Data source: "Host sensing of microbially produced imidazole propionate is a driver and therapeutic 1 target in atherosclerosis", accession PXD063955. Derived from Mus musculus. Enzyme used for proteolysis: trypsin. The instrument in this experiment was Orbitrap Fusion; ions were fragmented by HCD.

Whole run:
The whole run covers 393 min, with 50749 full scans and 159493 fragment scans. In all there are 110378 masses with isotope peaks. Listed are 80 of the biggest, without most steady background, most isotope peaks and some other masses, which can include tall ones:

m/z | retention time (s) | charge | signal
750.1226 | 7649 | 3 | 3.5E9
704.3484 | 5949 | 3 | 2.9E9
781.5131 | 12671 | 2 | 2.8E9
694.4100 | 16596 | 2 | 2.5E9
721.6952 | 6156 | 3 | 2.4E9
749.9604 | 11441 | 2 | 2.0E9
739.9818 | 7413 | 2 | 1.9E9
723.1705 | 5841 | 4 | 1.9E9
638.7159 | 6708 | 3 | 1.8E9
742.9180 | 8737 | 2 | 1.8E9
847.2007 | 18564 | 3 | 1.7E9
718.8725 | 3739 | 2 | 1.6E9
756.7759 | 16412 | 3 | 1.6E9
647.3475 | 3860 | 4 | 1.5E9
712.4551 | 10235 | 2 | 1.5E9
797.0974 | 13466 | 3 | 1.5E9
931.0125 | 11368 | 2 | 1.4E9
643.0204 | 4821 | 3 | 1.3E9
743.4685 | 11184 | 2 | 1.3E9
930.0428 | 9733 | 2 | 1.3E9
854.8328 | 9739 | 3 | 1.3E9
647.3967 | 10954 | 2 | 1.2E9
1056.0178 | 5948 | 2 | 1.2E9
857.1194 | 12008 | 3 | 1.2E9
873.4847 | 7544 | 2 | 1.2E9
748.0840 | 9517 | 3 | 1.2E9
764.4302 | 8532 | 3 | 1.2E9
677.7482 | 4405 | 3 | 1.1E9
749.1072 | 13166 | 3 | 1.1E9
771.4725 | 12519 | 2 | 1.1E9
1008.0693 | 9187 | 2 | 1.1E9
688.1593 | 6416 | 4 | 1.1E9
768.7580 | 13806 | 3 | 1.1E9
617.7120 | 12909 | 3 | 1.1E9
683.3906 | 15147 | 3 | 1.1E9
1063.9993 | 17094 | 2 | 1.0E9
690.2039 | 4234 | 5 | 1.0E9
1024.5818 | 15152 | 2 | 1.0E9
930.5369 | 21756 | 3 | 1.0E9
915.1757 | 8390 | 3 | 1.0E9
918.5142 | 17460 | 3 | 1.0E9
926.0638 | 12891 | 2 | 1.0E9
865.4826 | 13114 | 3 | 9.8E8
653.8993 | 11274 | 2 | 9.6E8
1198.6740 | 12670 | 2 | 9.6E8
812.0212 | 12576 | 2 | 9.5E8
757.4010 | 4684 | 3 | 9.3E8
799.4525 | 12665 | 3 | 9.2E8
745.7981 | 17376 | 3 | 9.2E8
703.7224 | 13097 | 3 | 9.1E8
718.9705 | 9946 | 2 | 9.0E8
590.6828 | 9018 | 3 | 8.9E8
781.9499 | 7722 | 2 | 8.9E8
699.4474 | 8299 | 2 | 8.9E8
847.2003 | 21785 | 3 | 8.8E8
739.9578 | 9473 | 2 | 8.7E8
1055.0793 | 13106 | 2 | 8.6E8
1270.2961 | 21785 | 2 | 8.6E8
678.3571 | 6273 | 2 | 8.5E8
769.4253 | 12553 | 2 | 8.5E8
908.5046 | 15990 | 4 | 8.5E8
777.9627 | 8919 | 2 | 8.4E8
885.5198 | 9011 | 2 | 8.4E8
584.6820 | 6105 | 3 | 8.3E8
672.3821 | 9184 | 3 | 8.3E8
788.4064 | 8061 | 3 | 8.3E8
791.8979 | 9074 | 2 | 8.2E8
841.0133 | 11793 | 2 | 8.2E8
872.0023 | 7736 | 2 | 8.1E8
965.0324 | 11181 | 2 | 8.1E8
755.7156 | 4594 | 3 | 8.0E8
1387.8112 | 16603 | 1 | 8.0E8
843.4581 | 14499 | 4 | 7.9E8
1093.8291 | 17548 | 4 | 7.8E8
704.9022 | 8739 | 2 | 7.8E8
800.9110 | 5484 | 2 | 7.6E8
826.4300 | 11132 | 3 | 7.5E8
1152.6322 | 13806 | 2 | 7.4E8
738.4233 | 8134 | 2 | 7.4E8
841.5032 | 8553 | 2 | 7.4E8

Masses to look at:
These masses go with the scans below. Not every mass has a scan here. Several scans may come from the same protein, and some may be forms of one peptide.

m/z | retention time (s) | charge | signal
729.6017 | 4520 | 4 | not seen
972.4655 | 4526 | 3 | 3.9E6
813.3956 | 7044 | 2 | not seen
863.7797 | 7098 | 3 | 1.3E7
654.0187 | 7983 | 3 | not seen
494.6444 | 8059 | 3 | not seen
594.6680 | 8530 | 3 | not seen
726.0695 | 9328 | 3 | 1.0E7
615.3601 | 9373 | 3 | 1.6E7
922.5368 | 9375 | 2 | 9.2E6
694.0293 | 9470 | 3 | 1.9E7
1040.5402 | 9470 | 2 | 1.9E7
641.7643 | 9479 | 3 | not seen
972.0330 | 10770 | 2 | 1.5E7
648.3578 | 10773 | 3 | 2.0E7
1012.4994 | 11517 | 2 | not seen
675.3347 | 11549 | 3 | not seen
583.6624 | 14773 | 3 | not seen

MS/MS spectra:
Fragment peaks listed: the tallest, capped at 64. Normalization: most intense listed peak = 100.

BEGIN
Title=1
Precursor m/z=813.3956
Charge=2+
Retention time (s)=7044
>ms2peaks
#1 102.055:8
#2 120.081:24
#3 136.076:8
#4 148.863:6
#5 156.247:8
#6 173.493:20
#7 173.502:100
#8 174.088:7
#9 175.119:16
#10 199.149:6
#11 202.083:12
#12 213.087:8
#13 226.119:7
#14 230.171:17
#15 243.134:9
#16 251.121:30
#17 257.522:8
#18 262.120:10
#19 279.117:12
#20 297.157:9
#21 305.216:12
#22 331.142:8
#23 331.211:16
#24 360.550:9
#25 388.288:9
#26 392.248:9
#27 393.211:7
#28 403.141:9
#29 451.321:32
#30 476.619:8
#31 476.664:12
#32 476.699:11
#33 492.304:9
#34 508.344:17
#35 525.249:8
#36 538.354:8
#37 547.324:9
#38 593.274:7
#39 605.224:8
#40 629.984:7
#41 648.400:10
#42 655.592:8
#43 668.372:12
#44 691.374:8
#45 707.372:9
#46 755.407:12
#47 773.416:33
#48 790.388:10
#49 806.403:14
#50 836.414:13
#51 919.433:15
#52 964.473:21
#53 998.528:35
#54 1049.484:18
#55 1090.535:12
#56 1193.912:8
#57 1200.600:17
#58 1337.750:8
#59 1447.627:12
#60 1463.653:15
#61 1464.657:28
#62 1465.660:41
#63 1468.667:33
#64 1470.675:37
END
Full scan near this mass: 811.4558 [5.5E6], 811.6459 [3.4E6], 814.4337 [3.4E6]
Rank 1: (tmtpro)-SWEEQMAEVGR
Confidence in the match: probable, 90%
Ion assignments:
y1 +R	175.119
y3 +VG	331.211
y7	790.388
y8 +E	919.433
b1 +(tmtpro)-S	392.248
b3 +WE	707.372
b4 +E	836.414
b5 +Q	964.473
immonium E	102.055
whole tag	305.216

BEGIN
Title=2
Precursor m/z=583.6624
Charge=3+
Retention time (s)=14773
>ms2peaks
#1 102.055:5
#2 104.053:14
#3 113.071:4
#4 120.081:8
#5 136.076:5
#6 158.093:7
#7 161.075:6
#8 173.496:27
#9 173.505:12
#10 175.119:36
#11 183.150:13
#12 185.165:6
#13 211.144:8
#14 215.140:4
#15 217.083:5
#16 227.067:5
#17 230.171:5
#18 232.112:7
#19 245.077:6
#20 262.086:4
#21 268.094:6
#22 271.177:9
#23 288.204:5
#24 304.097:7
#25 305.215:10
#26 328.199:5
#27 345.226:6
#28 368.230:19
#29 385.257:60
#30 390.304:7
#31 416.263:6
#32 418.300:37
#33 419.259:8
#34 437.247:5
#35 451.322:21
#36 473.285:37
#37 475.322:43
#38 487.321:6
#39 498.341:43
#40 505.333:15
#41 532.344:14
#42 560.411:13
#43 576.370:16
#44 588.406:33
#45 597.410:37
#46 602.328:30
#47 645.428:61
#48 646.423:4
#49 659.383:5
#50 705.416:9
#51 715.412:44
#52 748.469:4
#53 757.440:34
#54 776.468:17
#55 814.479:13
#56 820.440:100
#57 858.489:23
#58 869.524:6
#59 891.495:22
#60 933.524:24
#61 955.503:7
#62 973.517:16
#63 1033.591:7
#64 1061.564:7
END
Rank 1: (tmtpro)-LGIGMDTC(cam)VIPLR
Confidence in the match: secure, 99%
Ion assignments:
y1 +R	175.119
y2 +L	288.204
y3 +P	385.257
y4 +I	498.341
y5 +V	597.410
y6 +C(cam)	757.440
y7 +T	858.489
y8 +D	973.517
b1 +(tmtpro)-L	418.300
b2 +G	475.322
b3 +I	588.406
b4 +G	645.428
b5 +M	776.468
b6 +D	891.495
y1-NH3	158.093
y2-NH3	271.177
y3-NH3	368.230
y8-H2O	955.503
a1	390.304
a3	560.411
a5	748.469
int(IP-CO)	183.150
int(IP)	211.144
int(DT)	217.083
int(TC(cam))	262.086
int(GMD)	304.097
immonium M	104.053
whole tag	305.215
Likely co-fragmented peptide: (tmtpro)-LSAEDLVLEGAGLR, 3+, precursor 583.00. Ions: y3 345.226, y4 416.263, y5 473.285, b2 505.333, b3 576.370, y6 602.328, b4 705.416, y7 715.412, y8 814.479, b5 820.440, b6 933.524

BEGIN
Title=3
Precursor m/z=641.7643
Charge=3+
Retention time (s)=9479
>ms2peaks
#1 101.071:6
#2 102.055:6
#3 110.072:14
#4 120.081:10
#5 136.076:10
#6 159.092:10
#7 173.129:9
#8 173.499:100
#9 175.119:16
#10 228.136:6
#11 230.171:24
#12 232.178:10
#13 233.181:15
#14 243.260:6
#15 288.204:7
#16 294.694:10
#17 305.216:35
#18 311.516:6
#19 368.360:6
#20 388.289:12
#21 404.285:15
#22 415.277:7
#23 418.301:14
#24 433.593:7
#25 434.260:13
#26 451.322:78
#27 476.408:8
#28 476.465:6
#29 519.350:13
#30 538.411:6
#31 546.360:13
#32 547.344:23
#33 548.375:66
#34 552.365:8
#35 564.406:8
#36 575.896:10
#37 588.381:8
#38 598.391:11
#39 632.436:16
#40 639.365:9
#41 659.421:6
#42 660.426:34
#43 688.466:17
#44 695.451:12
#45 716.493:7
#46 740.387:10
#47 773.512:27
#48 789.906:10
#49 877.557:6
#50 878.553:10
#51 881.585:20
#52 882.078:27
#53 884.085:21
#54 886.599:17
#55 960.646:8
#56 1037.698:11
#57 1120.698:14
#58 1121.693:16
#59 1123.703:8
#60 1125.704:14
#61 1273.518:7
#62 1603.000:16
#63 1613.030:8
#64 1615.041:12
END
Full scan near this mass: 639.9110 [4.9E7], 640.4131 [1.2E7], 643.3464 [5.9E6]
Rank 1: (tmtpro)-ELILLGK(tmtpro)PK(tmtpro)
Confidence in the match: secure, 99%
Ion assignments:
y1 +K(tmtpro)	451.322
y2 +P	548.375
y4 +GK(tmtpro)	1037.698
y4²⁺	519.350
y5²⁺ +L	575.896
y6²⁺ +L	632.436
b1 +(tmtpro)-E	434.260
b2 +L	547.344
b3 +I	660.426
b4 +L	773.512
b5 +L	886.599
b7²⁺ +GK(tmtpro)	688.466
immonium E	102.055
whole tag	305.216

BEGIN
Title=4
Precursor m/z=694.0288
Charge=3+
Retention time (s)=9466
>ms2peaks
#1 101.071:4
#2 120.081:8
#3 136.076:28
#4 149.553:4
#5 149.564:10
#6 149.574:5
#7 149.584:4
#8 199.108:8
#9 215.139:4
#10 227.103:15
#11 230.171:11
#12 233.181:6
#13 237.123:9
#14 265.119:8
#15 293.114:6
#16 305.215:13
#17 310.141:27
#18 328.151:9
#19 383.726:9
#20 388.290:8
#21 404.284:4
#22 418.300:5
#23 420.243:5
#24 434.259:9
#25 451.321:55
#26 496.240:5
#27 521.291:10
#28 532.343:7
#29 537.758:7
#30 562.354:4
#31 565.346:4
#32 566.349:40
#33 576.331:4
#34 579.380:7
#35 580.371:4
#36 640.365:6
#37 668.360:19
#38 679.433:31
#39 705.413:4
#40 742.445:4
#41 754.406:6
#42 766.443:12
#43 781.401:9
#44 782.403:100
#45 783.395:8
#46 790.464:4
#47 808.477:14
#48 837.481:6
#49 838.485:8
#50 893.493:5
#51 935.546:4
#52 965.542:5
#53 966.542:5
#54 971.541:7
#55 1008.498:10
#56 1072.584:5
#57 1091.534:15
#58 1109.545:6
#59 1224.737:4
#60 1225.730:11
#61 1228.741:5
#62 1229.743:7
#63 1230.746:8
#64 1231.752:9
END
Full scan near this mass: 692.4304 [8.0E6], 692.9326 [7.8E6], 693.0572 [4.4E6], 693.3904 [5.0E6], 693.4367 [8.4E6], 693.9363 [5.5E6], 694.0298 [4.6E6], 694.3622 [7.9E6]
Rank 1: (tmtpro)-ESFNPETYELDK(tmtpro)
Confidence in the match: secure, 99%
Ion assignments:
y1 +K(tmtpro)	451.321
y2 +D	566.349
y3 +L	679.433
y4 +E	808.477
y5 +Y	971.541
y6 +T	1072.584
b1 +(tmtpro)-E	434.259
b2 +S	521.291
b3 +F	668.360
b4 +N	782.403
b6 +PE	1008.498
b7 +T	1109.545
y4-H2O	790.464
b7-H2O	1091.534
a3	640.365
a4	754.406
int(PE-CO)	199.108
int(PE)	227.103
int(TY-CO)	237.123
int(TY)	265.119
int(YE)	293.114
int(PET-H2O)	310.141
int(PET)	328.151
immonium F	120.081
immonium Y	136.076
whole tag	305.215

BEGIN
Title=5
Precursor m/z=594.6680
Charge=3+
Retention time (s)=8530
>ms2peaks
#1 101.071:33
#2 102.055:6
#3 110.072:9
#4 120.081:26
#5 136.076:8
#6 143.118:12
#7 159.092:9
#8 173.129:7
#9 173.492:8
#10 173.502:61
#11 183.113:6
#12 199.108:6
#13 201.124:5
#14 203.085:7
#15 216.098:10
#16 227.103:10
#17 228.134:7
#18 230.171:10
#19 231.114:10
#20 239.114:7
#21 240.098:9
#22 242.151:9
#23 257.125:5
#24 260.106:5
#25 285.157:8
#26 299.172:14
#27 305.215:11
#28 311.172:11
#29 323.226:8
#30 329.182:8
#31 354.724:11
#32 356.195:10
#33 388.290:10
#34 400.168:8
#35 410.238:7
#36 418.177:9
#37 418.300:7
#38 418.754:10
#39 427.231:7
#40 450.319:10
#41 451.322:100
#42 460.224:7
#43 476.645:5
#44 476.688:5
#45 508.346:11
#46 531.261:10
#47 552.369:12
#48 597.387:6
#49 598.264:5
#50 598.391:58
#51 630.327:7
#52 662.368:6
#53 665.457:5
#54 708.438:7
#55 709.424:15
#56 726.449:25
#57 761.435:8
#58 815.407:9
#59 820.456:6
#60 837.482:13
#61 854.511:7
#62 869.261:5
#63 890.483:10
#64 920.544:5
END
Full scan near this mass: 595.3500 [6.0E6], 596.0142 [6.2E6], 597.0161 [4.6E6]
Rank 1: LSQMAVQGLQQFK(tmtpro)
Confidence in the match: secure, 99%
Ion assignments:
y1 +K(tmtpro)	451.322
y2 +F	598.391
y3 +Q	726.449
y4 +Q	854.511
b2 +LS	201.124
b3 +Q	329.182
b4 +M	460.224
b5 +A	531.261
b6 +V	630.327
b8 +QG	815.407
y3-H2O	708.438
y3-NH3	709.424
y4-NH3	837.482
b2-H2O	183.113
b3-H2O	311.172
a2	173.129
int(MA)	203.085
int(SQ)	216.098
int(VQ)	228.134
int(LQ)	242.151
int(QQ)	257.125
int(QM)	260.106
int(VQG)	285.157
int(AVQ)	299.172
int(AVQG)	356.195
int(SQMA)	418.177
int(QGLQ)	427.231
immonium Q	101.071
immonium F	120.081
whole tag	305.215

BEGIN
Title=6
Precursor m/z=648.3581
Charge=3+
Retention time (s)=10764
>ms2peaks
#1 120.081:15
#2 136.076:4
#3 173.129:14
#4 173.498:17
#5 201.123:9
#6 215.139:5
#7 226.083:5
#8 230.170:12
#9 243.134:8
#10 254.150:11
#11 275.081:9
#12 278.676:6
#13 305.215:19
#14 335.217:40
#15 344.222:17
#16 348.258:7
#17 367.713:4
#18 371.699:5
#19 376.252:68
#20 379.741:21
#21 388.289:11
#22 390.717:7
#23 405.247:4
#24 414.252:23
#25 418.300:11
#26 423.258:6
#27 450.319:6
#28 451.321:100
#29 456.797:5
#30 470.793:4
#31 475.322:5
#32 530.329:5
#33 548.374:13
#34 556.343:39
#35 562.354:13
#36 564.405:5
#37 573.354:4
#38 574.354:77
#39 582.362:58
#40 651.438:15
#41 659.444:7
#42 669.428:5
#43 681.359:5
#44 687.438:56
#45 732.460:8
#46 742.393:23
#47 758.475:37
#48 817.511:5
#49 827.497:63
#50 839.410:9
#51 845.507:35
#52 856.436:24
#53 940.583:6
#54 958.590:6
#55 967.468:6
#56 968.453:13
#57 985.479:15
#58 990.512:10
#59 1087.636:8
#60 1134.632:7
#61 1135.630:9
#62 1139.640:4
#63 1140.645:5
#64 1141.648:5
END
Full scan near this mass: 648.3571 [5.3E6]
Rank 1: (tmtpro)-APTLASLENC(cam)MK(tmtpro)
Confidence in the match: secure, 99%
Ion assignments:
y1 +K(tmtpro)	451.321
y2 +M	582.362
y3 +C(cam)	742.393
y3²⁺	371.699
y4 +N	856.436
y5 +E	985.479
b1 +(tmtpro)-A	376.252
b3 +PT	574.354
b4 +L	687.438
b5 +A	758.475
b6 +S	845.507
b7 +L	958.590
b8 +E	1087.636
y4-NH3	839.410
y5-H2O	967.468
y5-NH3	968.453
b3-H2O	556.343
b4-H2O	669.428
b6-H2O	827.497
b7-H2O	940.583
a1	348.258
a4	659.444
a6	817.511
int(SL-CO)	173.129
int(SL)	201.123
int(TL)	215.139
int(LE)	243.134
int(NC(cam))	275.081
whole tag	305.215

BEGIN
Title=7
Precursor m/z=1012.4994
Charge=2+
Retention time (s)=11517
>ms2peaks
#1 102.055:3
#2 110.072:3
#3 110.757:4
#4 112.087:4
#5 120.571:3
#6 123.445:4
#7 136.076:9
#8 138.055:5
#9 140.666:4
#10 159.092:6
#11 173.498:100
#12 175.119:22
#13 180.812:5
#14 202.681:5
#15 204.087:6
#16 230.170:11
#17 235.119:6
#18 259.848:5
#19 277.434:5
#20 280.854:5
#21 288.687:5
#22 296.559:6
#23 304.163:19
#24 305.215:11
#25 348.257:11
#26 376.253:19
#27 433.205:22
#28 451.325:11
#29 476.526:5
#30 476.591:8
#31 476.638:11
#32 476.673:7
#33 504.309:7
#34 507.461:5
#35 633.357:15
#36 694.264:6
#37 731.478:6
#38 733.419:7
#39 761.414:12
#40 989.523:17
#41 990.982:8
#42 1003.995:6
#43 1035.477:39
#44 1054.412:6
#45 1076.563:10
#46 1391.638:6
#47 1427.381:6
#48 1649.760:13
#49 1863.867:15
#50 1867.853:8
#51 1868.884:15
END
Rank 1: (tmtpro)-AGAEQLDSWLTDEER
Confidence in the match: secure, 99%
Ion assignments:
y1 +R	175.119
y2 +E	304.163
y3 +E	433.205
y8	1035.477
y11 +QLD	1391.638
b1 +(tmtpro)-A	376.253
b3 +GA	504.309
b4 +E	633.357
b5 +Q	761.414
b7 +LD	989.523
b8 +S	1076.563
a1	348.257
a5	733.419
p-NH3²⁺	1003.995
immonium E	102.055
immonium R-NH3	112.087
immonium W	159.092
whole tag	305.215

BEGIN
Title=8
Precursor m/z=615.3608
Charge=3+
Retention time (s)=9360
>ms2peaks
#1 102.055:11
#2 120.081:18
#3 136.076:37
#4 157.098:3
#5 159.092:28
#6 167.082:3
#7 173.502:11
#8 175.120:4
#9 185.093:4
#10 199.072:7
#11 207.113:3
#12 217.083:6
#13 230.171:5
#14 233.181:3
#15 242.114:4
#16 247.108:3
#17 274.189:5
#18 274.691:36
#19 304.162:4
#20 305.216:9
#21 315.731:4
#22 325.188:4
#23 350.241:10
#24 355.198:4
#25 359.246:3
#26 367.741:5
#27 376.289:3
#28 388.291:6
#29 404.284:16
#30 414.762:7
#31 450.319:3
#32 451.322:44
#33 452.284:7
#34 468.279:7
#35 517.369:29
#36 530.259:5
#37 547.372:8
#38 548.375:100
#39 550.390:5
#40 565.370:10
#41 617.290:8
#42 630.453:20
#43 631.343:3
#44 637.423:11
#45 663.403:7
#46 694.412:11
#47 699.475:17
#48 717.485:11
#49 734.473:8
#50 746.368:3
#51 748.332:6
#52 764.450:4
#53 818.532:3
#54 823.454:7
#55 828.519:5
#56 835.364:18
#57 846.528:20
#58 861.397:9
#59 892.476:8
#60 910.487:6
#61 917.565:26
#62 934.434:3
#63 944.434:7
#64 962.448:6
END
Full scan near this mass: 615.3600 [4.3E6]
Rank 1: (tmtpro)-VILSEAYTDPK(tmtpro)
Confidence in the match: secure, 99%
Ion assignments:
y1 +K(tmtpro)	451.322
y2 +P	548.375
y2²⁺	274.691
y3 +D	663.403
y4 +T	764.450
b1 +(tmtpro)-V	404.284
b2 +I	517.369
b3 +L	630.453
b4 +S	717.485
b5 +E	846.528
b6 +A	917.565
y5-NH3	910.487
b4-H2O	699.475
b5-H2O	828.519
a1	376.289
a5	818.532
int(SE-H2O)	199.072
int(SE)	217.083
immonium E	102.055
immonium Y	136.076
whole tag	305.216
Likely co-fragmented peptide: (tmtpro)-YYDDTFPSVK(tmtpro), 3+, precursor 614.99. Ions: y2 550.390, b2 631.343, y3 637.423, y4 734.473, b3 746.368, b4 861.397, b5 962.448

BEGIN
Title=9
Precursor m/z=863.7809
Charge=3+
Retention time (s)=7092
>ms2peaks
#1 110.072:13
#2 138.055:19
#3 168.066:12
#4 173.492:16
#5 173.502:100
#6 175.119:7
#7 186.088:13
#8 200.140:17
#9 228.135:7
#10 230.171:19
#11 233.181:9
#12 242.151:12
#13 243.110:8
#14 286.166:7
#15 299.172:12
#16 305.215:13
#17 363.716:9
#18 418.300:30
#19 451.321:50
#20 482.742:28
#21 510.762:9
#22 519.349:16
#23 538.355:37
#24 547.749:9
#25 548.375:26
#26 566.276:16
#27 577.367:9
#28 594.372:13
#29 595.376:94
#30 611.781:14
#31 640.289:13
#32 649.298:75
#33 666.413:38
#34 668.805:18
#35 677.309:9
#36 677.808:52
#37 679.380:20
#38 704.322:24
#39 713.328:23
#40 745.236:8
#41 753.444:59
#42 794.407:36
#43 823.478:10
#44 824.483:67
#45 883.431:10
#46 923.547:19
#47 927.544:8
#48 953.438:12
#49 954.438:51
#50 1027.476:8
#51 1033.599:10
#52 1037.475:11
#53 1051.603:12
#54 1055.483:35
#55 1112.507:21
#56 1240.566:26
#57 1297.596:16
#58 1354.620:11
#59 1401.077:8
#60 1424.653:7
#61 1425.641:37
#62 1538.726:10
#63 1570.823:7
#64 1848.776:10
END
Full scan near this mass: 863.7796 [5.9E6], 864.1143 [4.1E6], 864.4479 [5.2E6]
Rank 1: (tmtpro)-LTC(cam)DC(cam)TGQGGAIQVASAGSK(tmtpro)
Confidence in the match: secure, 99%
Ion assignments:
y1 +K(tmtpro)	451.321
y2 +S	538.355
y3 +G	595.376
y4 +A	666.413
y5 +S	753.444
y6 +A	824.483
y7 +V	923.547
y8 +Q	1051.603
b1 +(tmtpro)-L	418.300
b2 +T	519.349
b3 +C(cam)	679.380
b4 +D	794.407
b5 +C(cam)	954.438
b6 +T	1055.483
b7 +G	1112.507
b8 +Q	1240.566
b9 +G	1297.596
b10 +G	1354.620
b11 +A	1425.641
b12 +I	1538.726
y3-H2O	577.367
y8-H2O	1033.599
b6-H2O	1037.475
int(GQ)	186.088
int(QV-CO)	200.140
int(QV)	228.135
int(IQ)	242.151
int(GQG)	243.110
int(QVA)	299.172
whole tag	305.215

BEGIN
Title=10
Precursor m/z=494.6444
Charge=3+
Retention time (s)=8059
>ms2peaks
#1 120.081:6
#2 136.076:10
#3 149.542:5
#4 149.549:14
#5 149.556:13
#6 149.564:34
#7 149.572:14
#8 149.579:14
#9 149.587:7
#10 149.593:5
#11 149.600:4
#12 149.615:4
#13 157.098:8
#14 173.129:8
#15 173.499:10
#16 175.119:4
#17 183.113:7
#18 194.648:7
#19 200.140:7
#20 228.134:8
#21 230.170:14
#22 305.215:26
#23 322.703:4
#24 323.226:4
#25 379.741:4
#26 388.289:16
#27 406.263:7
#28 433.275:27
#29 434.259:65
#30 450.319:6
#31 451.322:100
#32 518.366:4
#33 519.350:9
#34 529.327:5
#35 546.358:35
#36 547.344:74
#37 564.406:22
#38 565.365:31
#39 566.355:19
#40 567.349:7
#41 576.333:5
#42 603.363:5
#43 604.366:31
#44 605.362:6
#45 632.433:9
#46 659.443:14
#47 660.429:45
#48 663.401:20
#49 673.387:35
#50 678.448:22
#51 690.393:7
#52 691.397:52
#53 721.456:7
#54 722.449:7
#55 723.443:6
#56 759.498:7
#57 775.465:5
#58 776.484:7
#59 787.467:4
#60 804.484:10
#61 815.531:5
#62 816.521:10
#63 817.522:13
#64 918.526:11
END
Rank 1: (tmtpro)-EIGSINLK(tmtpro)
Confidence in the match: secure, 99%
Ion assignments:
y1 +K(tmtpro)	451.322
y2 +L	564.406
y3 +N	678.448
b1 +(tmtpro)-E	434.259
b2 +I	547.344
b3 +G	604.366
b4 +S	691.397
b5 +I	804.484
b6 +N	918.526
b2-H2O	529.327
b4-H2O	673.387
a1	406.263
a2	519.350
a4	663.401
a5	776.484
int(IN-CO)	200.140
int(IN)	228.134
whole tag	305.215

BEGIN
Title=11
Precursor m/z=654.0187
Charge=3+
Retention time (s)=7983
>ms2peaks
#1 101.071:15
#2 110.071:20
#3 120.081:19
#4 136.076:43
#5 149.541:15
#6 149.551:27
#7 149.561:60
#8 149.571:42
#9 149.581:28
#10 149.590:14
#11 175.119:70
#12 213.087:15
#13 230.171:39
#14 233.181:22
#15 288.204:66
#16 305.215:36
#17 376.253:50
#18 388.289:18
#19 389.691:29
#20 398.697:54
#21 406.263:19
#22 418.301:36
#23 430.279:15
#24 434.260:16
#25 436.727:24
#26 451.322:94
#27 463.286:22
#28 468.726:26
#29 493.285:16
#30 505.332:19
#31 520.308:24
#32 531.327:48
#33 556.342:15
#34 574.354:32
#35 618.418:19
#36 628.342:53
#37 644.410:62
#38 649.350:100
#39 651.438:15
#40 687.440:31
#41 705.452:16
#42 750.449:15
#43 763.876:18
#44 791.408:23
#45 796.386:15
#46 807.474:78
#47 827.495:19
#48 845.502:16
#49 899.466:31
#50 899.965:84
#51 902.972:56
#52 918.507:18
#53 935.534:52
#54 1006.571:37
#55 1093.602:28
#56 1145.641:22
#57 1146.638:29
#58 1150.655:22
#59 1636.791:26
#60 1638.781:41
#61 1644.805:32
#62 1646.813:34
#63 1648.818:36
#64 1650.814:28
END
Rank 1: (tmtpro)-APTLASLEN(deam)C(cam)M(ox)K(tmtpro)
Confidence in the match: uncertain, 40%
Alternative assignments: (tmtpro)-APTLASLENC(cam)M(ox)K(tmtpro) as its M+1 isotope - outside chance, 10%
Ion assignments, assuming the first:
y1 +K(tmtpro)	451.322
b1 +(tmtpro)-A	376.253
b3 +PT	574.354
b4 +L	687.440
b6 +AS	845.502
b3-H2O	556.342
b6-H2O	827.495
whole tag	305.215

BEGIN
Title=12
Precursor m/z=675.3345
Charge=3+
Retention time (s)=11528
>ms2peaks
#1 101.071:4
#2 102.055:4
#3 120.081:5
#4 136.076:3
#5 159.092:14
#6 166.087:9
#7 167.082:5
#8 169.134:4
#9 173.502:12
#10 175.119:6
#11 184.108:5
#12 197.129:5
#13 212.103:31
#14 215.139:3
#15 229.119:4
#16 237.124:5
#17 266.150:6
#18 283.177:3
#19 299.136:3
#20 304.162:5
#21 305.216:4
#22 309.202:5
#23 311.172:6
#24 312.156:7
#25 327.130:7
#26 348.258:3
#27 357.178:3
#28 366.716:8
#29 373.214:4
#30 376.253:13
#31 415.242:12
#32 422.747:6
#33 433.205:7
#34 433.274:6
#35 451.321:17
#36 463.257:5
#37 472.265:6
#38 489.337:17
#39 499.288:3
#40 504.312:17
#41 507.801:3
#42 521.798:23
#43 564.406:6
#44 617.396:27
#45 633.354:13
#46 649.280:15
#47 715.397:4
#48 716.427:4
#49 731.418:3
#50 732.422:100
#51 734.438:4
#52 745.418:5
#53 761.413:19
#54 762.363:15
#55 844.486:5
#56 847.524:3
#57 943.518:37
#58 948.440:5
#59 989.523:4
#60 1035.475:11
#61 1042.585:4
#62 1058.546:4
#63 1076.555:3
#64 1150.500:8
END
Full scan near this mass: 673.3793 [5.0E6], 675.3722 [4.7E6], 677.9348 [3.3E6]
Same neutral mass as scan 7, at another charge and at about the same time. Recurring here: that scan's b4, b5, b7, b8, y1, y2, y3 and y8.
Rank 1: (tmtpro)-AGAEQLDSWLTDEER
Confidence in the match: secure, 99%
Ion assignments:
y1 +R	175.119
y2 +E	304.162
y3 +E	433.205
y5 +TD	649.280
y6 +L	762.363
y7 +W	948.440
y8 +S	1035.475
y9 +D	1150.500
b1 +(tmtpro)-A	376.253
b2 +G	433.274
b3 +A	504.312
b4 +E	633.354
b5 +Q	761.413
b7 +LD	989.523
b8 +S	1076.555
b8-H2O	1058.546
a1	348.258
int(QLD)	357.178
immonium Q	101.071
immonium E	102.055
immonium W	159.092
whole tag	305.216

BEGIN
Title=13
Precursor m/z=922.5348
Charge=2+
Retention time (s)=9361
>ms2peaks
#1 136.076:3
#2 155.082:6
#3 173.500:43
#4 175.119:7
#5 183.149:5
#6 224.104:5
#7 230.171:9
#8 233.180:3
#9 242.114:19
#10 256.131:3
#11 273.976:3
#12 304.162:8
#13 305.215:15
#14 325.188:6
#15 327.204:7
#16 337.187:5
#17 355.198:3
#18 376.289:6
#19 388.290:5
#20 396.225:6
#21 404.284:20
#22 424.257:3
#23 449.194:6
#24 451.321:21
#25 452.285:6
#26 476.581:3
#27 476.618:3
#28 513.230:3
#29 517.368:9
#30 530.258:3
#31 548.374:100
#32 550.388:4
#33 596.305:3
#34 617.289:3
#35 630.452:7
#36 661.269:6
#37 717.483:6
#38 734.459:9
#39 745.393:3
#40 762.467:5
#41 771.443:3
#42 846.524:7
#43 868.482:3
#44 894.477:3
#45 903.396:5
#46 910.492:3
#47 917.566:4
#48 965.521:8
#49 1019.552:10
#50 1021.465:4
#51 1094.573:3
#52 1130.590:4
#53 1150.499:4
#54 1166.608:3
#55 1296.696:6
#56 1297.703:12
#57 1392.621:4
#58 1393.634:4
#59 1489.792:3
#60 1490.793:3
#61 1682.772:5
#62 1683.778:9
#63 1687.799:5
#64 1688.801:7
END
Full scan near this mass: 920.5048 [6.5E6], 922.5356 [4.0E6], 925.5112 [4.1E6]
The same neutral mass as scan 8, in a different charge state and at about the same time. Shared peaks include scan 8's b1, b2, b3, b4, b5, b6, y1 and y2.
Rank 1: (tmtpro)-VILSEAYTDPK(tmtpro)
Confidence in the match: secure, 99%
Ion assignments:
y1 +K(tmtpro)	451.321
y2 +P	548.374
b1 +(tmtpro)-V	404.284
b2 +I	517.368
b3 +L	630.452
b4 +S	717.483
b5 +E	846.524
b6 +A	917.566
b9 +YTD	1296.696
y5-NH3	910.492
a1	376.289
immonium Y	136.076
whole tag	305.215

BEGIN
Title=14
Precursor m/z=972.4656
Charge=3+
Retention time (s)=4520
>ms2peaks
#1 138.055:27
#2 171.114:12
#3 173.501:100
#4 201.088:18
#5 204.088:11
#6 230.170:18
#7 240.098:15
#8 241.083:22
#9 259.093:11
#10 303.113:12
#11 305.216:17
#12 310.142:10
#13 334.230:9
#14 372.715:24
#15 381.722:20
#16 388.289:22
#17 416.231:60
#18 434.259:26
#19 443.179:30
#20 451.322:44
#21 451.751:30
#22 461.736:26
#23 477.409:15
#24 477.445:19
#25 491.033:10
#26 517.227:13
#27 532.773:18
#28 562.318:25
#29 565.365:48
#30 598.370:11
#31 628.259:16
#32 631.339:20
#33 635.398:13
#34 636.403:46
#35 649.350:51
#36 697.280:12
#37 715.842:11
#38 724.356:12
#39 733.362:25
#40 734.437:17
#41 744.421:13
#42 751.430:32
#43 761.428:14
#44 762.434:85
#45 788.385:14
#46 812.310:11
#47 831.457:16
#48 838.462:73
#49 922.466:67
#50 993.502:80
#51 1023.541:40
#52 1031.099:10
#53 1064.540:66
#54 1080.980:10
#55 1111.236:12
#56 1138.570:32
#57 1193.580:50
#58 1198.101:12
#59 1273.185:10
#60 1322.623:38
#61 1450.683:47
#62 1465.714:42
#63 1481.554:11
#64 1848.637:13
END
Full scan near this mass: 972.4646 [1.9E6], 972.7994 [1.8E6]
Rank 1: (tmtpro)-EQSIC(cam)AAEEQPTEDGQSDANK(tmtpro)
Confidence in the match: secure, 99%
Ion assignments:
y1 +K(tmtpro)	451.322
y2 +N	565.365
y3 +A	636.403
y4 +D	751.430
y5 +S	838.462
y7 +GQ	1023.541
y8 +D	1138.570
y11 +PTE	1465.714
y11²⁺	733.362
b1 +(tmtpro)-E	434.259
b2 +Q	562.318
b3 +S	649.350
b4 +I	762.434
b5 +C(cam)	922.466
b6 +A	993.502
b7 +A	1064.540
b8 +E	1193.580
b9 +E	1322.623
b10 +Q	1450.683
y11-H2O²⁺	724.356
y12-H2O²⁺	788.385
b3-H2O	631.339
b4-H2O	744.421
a4	734.437
int(AE)	201.088
int(EE-H2O)	241.083
int(EE)	259.093
int(C(cam)AA)	303.113
int(PTED)	443.179
int(PTEDGQ)	628.259
whole tag	305.216

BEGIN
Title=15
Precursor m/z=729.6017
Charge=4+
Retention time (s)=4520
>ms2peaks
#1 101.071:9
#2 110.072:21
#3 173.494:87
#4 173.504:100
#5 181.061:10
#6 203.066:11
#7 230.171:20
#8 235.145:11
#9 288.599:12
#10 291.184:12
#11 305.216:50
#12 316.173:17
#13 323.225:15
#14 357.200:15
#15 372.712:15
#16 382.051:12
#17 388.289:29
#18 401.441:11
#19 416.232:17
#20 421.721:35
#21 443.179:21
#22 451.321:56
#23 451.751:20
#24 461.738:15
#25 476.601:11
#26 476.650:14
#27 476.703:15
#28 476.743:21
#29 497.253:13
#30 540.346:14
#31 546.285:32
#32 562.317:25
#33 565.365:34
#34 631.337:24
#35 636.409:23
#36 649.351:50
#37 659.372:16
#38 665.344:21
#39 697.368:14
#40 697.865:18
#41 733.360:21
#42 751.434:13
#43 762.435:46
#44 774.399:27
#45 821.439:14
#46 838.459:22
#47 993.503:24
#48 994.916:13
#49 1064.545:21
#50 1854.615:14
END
The same neutral mass as scan 14, at another charge and at about the same time. Recurring here: scan 14's b6, b7, y1, y2, y3, y4, y5 and y11²⁺.
Rank 1: (tmtpro)-EQSIC(cam)AAEEQPTEDGQSDANK(tmtpro)
Confidence in the match: secure, 99%
Ion assignments:
y1 +K(tmtpro)	451.321
y2 +N	565.365
y3 +A	636.409
y4 +D	751.434
y5 +S	838.459
y11²⁺	733.360
b2 +(tmtpro)-EQ	562.317
b3 +S	649.351
b4 +I	762.435
b6 +C(cam)A	993.503
b7 +A	1064.545
y5-NH3	821.439
b3-H2O	631.337
int(PTED)	443.179
immonium Q	101.071
whole tag	305.216

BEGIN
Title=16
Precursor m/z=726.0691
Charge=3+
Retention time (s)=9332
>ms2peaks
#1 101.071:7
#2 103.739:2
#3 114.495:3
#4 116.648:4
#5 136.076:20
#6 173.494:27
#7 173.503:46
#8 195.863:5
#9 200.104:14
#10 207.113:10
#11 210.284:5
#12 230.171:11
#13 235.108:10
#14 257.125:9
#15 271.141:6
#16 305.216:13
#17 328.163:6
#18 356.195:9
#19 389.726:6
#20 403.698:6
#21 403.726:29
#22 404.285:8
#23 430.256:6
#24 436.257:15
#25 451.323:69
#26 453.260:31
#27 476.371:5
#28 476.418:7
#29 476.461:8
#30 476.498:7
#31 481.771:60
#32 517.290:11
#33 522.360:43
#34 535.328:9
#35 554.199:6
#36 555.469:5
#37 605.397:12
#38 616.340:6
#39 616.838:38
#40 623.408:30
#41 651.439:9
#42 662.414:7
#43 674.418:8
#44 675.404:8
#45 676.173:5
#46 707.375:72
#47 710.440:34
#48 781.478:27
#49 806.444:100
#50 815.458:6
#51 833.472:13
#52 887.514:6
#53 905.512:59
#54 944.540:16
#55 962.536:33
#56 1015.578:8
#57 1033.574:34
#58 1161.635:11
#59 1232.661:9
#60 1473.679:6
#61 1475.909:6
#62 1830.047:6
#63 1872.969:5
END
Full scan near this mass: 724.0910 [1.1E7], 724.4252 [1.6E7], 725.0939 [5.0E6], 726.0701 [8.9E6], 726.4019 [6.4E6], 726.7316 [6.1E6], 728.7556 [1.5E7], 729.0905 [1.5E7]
Rank 1: (tmtpro)-MVGDVVGAQAYASTAK(tmtpro)
Confidence in the match: secure, 99%
Ion assignments:
y1 +K(tmtpro)	451.323
y2 +A	522.360
y3 +T	623.408
y4 +S	710.440
y5 +A	781.478
y6 +Y	944.540
y7 +A	1015.578
b1 +(tmtpro)-M	436.257
b2 +V	535.328
b4 +GD	707.375
b5 +V	806.444
b6 +V	905.512
b7 +G	962.536
b8 +A	1033.574
b9 +Q	1161.635
b10 +A	1232.661
y3-H2O	605.397
int(AQ)	200.104
int(AY-CO)	207.113
int(AY)	235.108
int(GAQ)	257.125
int(AQA)	271.141
int(GAQA)	328.163
int(VGAQ)	356.195
immonium Q	101.071
immonium Y	136.076
whole tag	305.216

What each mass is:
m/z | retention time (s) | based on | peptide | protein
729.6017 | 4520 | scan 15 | (tmtpro)-EQSIC(cam)AAEEQPTEDGQSDANK(tmtpro) | Sec63
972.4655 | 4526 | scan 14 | (tmtpro)-EQSIC(cam)AAEEQPTEDGQSDANK(tmtpro) | Sec63
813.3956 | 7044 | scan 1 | (tmtpro)-SWEEQMAEVGR | Tfam
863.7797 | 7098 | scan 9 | (tmtpro)-LTC(cam)DC(cam)TGQGGAIQVASAGSK(tmtpro) | Tradd
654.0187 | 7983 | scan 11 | (tmtpro)-APTLASLEN(deam)C(cam)M(ox)K(tmtpro) (only a guess) | Sec63, if the peptide is right
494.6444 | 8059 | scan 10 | (tmtpro)-EIGSINLK(tmtpro) | Sec63
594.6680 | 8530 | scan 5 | LSQMAVQGLQQFK(tmtpro) | Sec63
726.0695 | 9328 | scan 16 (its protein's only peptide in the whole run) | (tmtpro)-MVGDVVGAQAYASTAK(tmtpro) | Ifitm2 (rests on one peptide)
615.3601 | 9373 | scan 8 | (tmtpro)-VILSEAYTDPK(tmtpro) | Tradd
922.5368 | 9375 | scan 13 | (tmtpro)-VILSEAYTDPK(tmtpro) | Tradd
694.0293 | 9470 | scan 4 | (tmtpro)-ESFNPETYELDK(tmtpro) | Sephs1
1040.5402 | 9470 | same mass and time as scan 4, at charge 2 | (tmtpro)-ESFNPETYELDK(tmtpro) | Sephs1
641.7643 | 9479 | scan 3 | (tmtpro)-ELILLGK(tmtpro)PK(tmtpro) | Tfam
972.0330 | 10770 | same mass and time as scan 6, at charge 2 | (tmtpro)-APTLASLENC(cam)MK(tmtpro) | Sec63
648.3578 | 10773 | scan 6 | (tmtpro)-APTLASLENC(cam)MK(tmtpro) | Sec63
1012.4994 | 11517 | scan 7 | (tmtpro)-AGAEQLDSWLTDEER | Tradd
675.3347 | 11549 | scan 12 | (tmtpro)-AGAEQLDSWLTDEER | Tradd
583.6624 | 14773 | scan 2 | (tmtpro)-LGIGMDTC(cam)VIPLR | Sephs1

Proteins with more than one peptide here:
- Scans 1 and 3: 2 peptides of Transcription factor A, mitochondrial (Tfam, P40630). These scans cover residues 147-155 and 216-226 of its 243 residues.
- Scans 2 and 4: 2 peptides of Selenide, water dikinase 1 (Sephs1, Q8BH69). These scans cover residues 5-16 and 64-76 of its 392 residues.
- Scans 5, 6, 10, 14 and 15: 4 peptides of Translocation protein SEC63 homolog (Sec63, Q8VHE0). These scans cover residues 280-287, 357-381 and 486-506 of its 760 residues. Scan 11 may belong here too.
- Scans 7, 8, 9, 12 and 13: 3 peptides of Tumor necrosis factor receptor type 1-associated DEATH domain protein (Tradd, Q3U0V2). These scans cover residues 26-36, 120-134 and 162-181 of its 310 residues.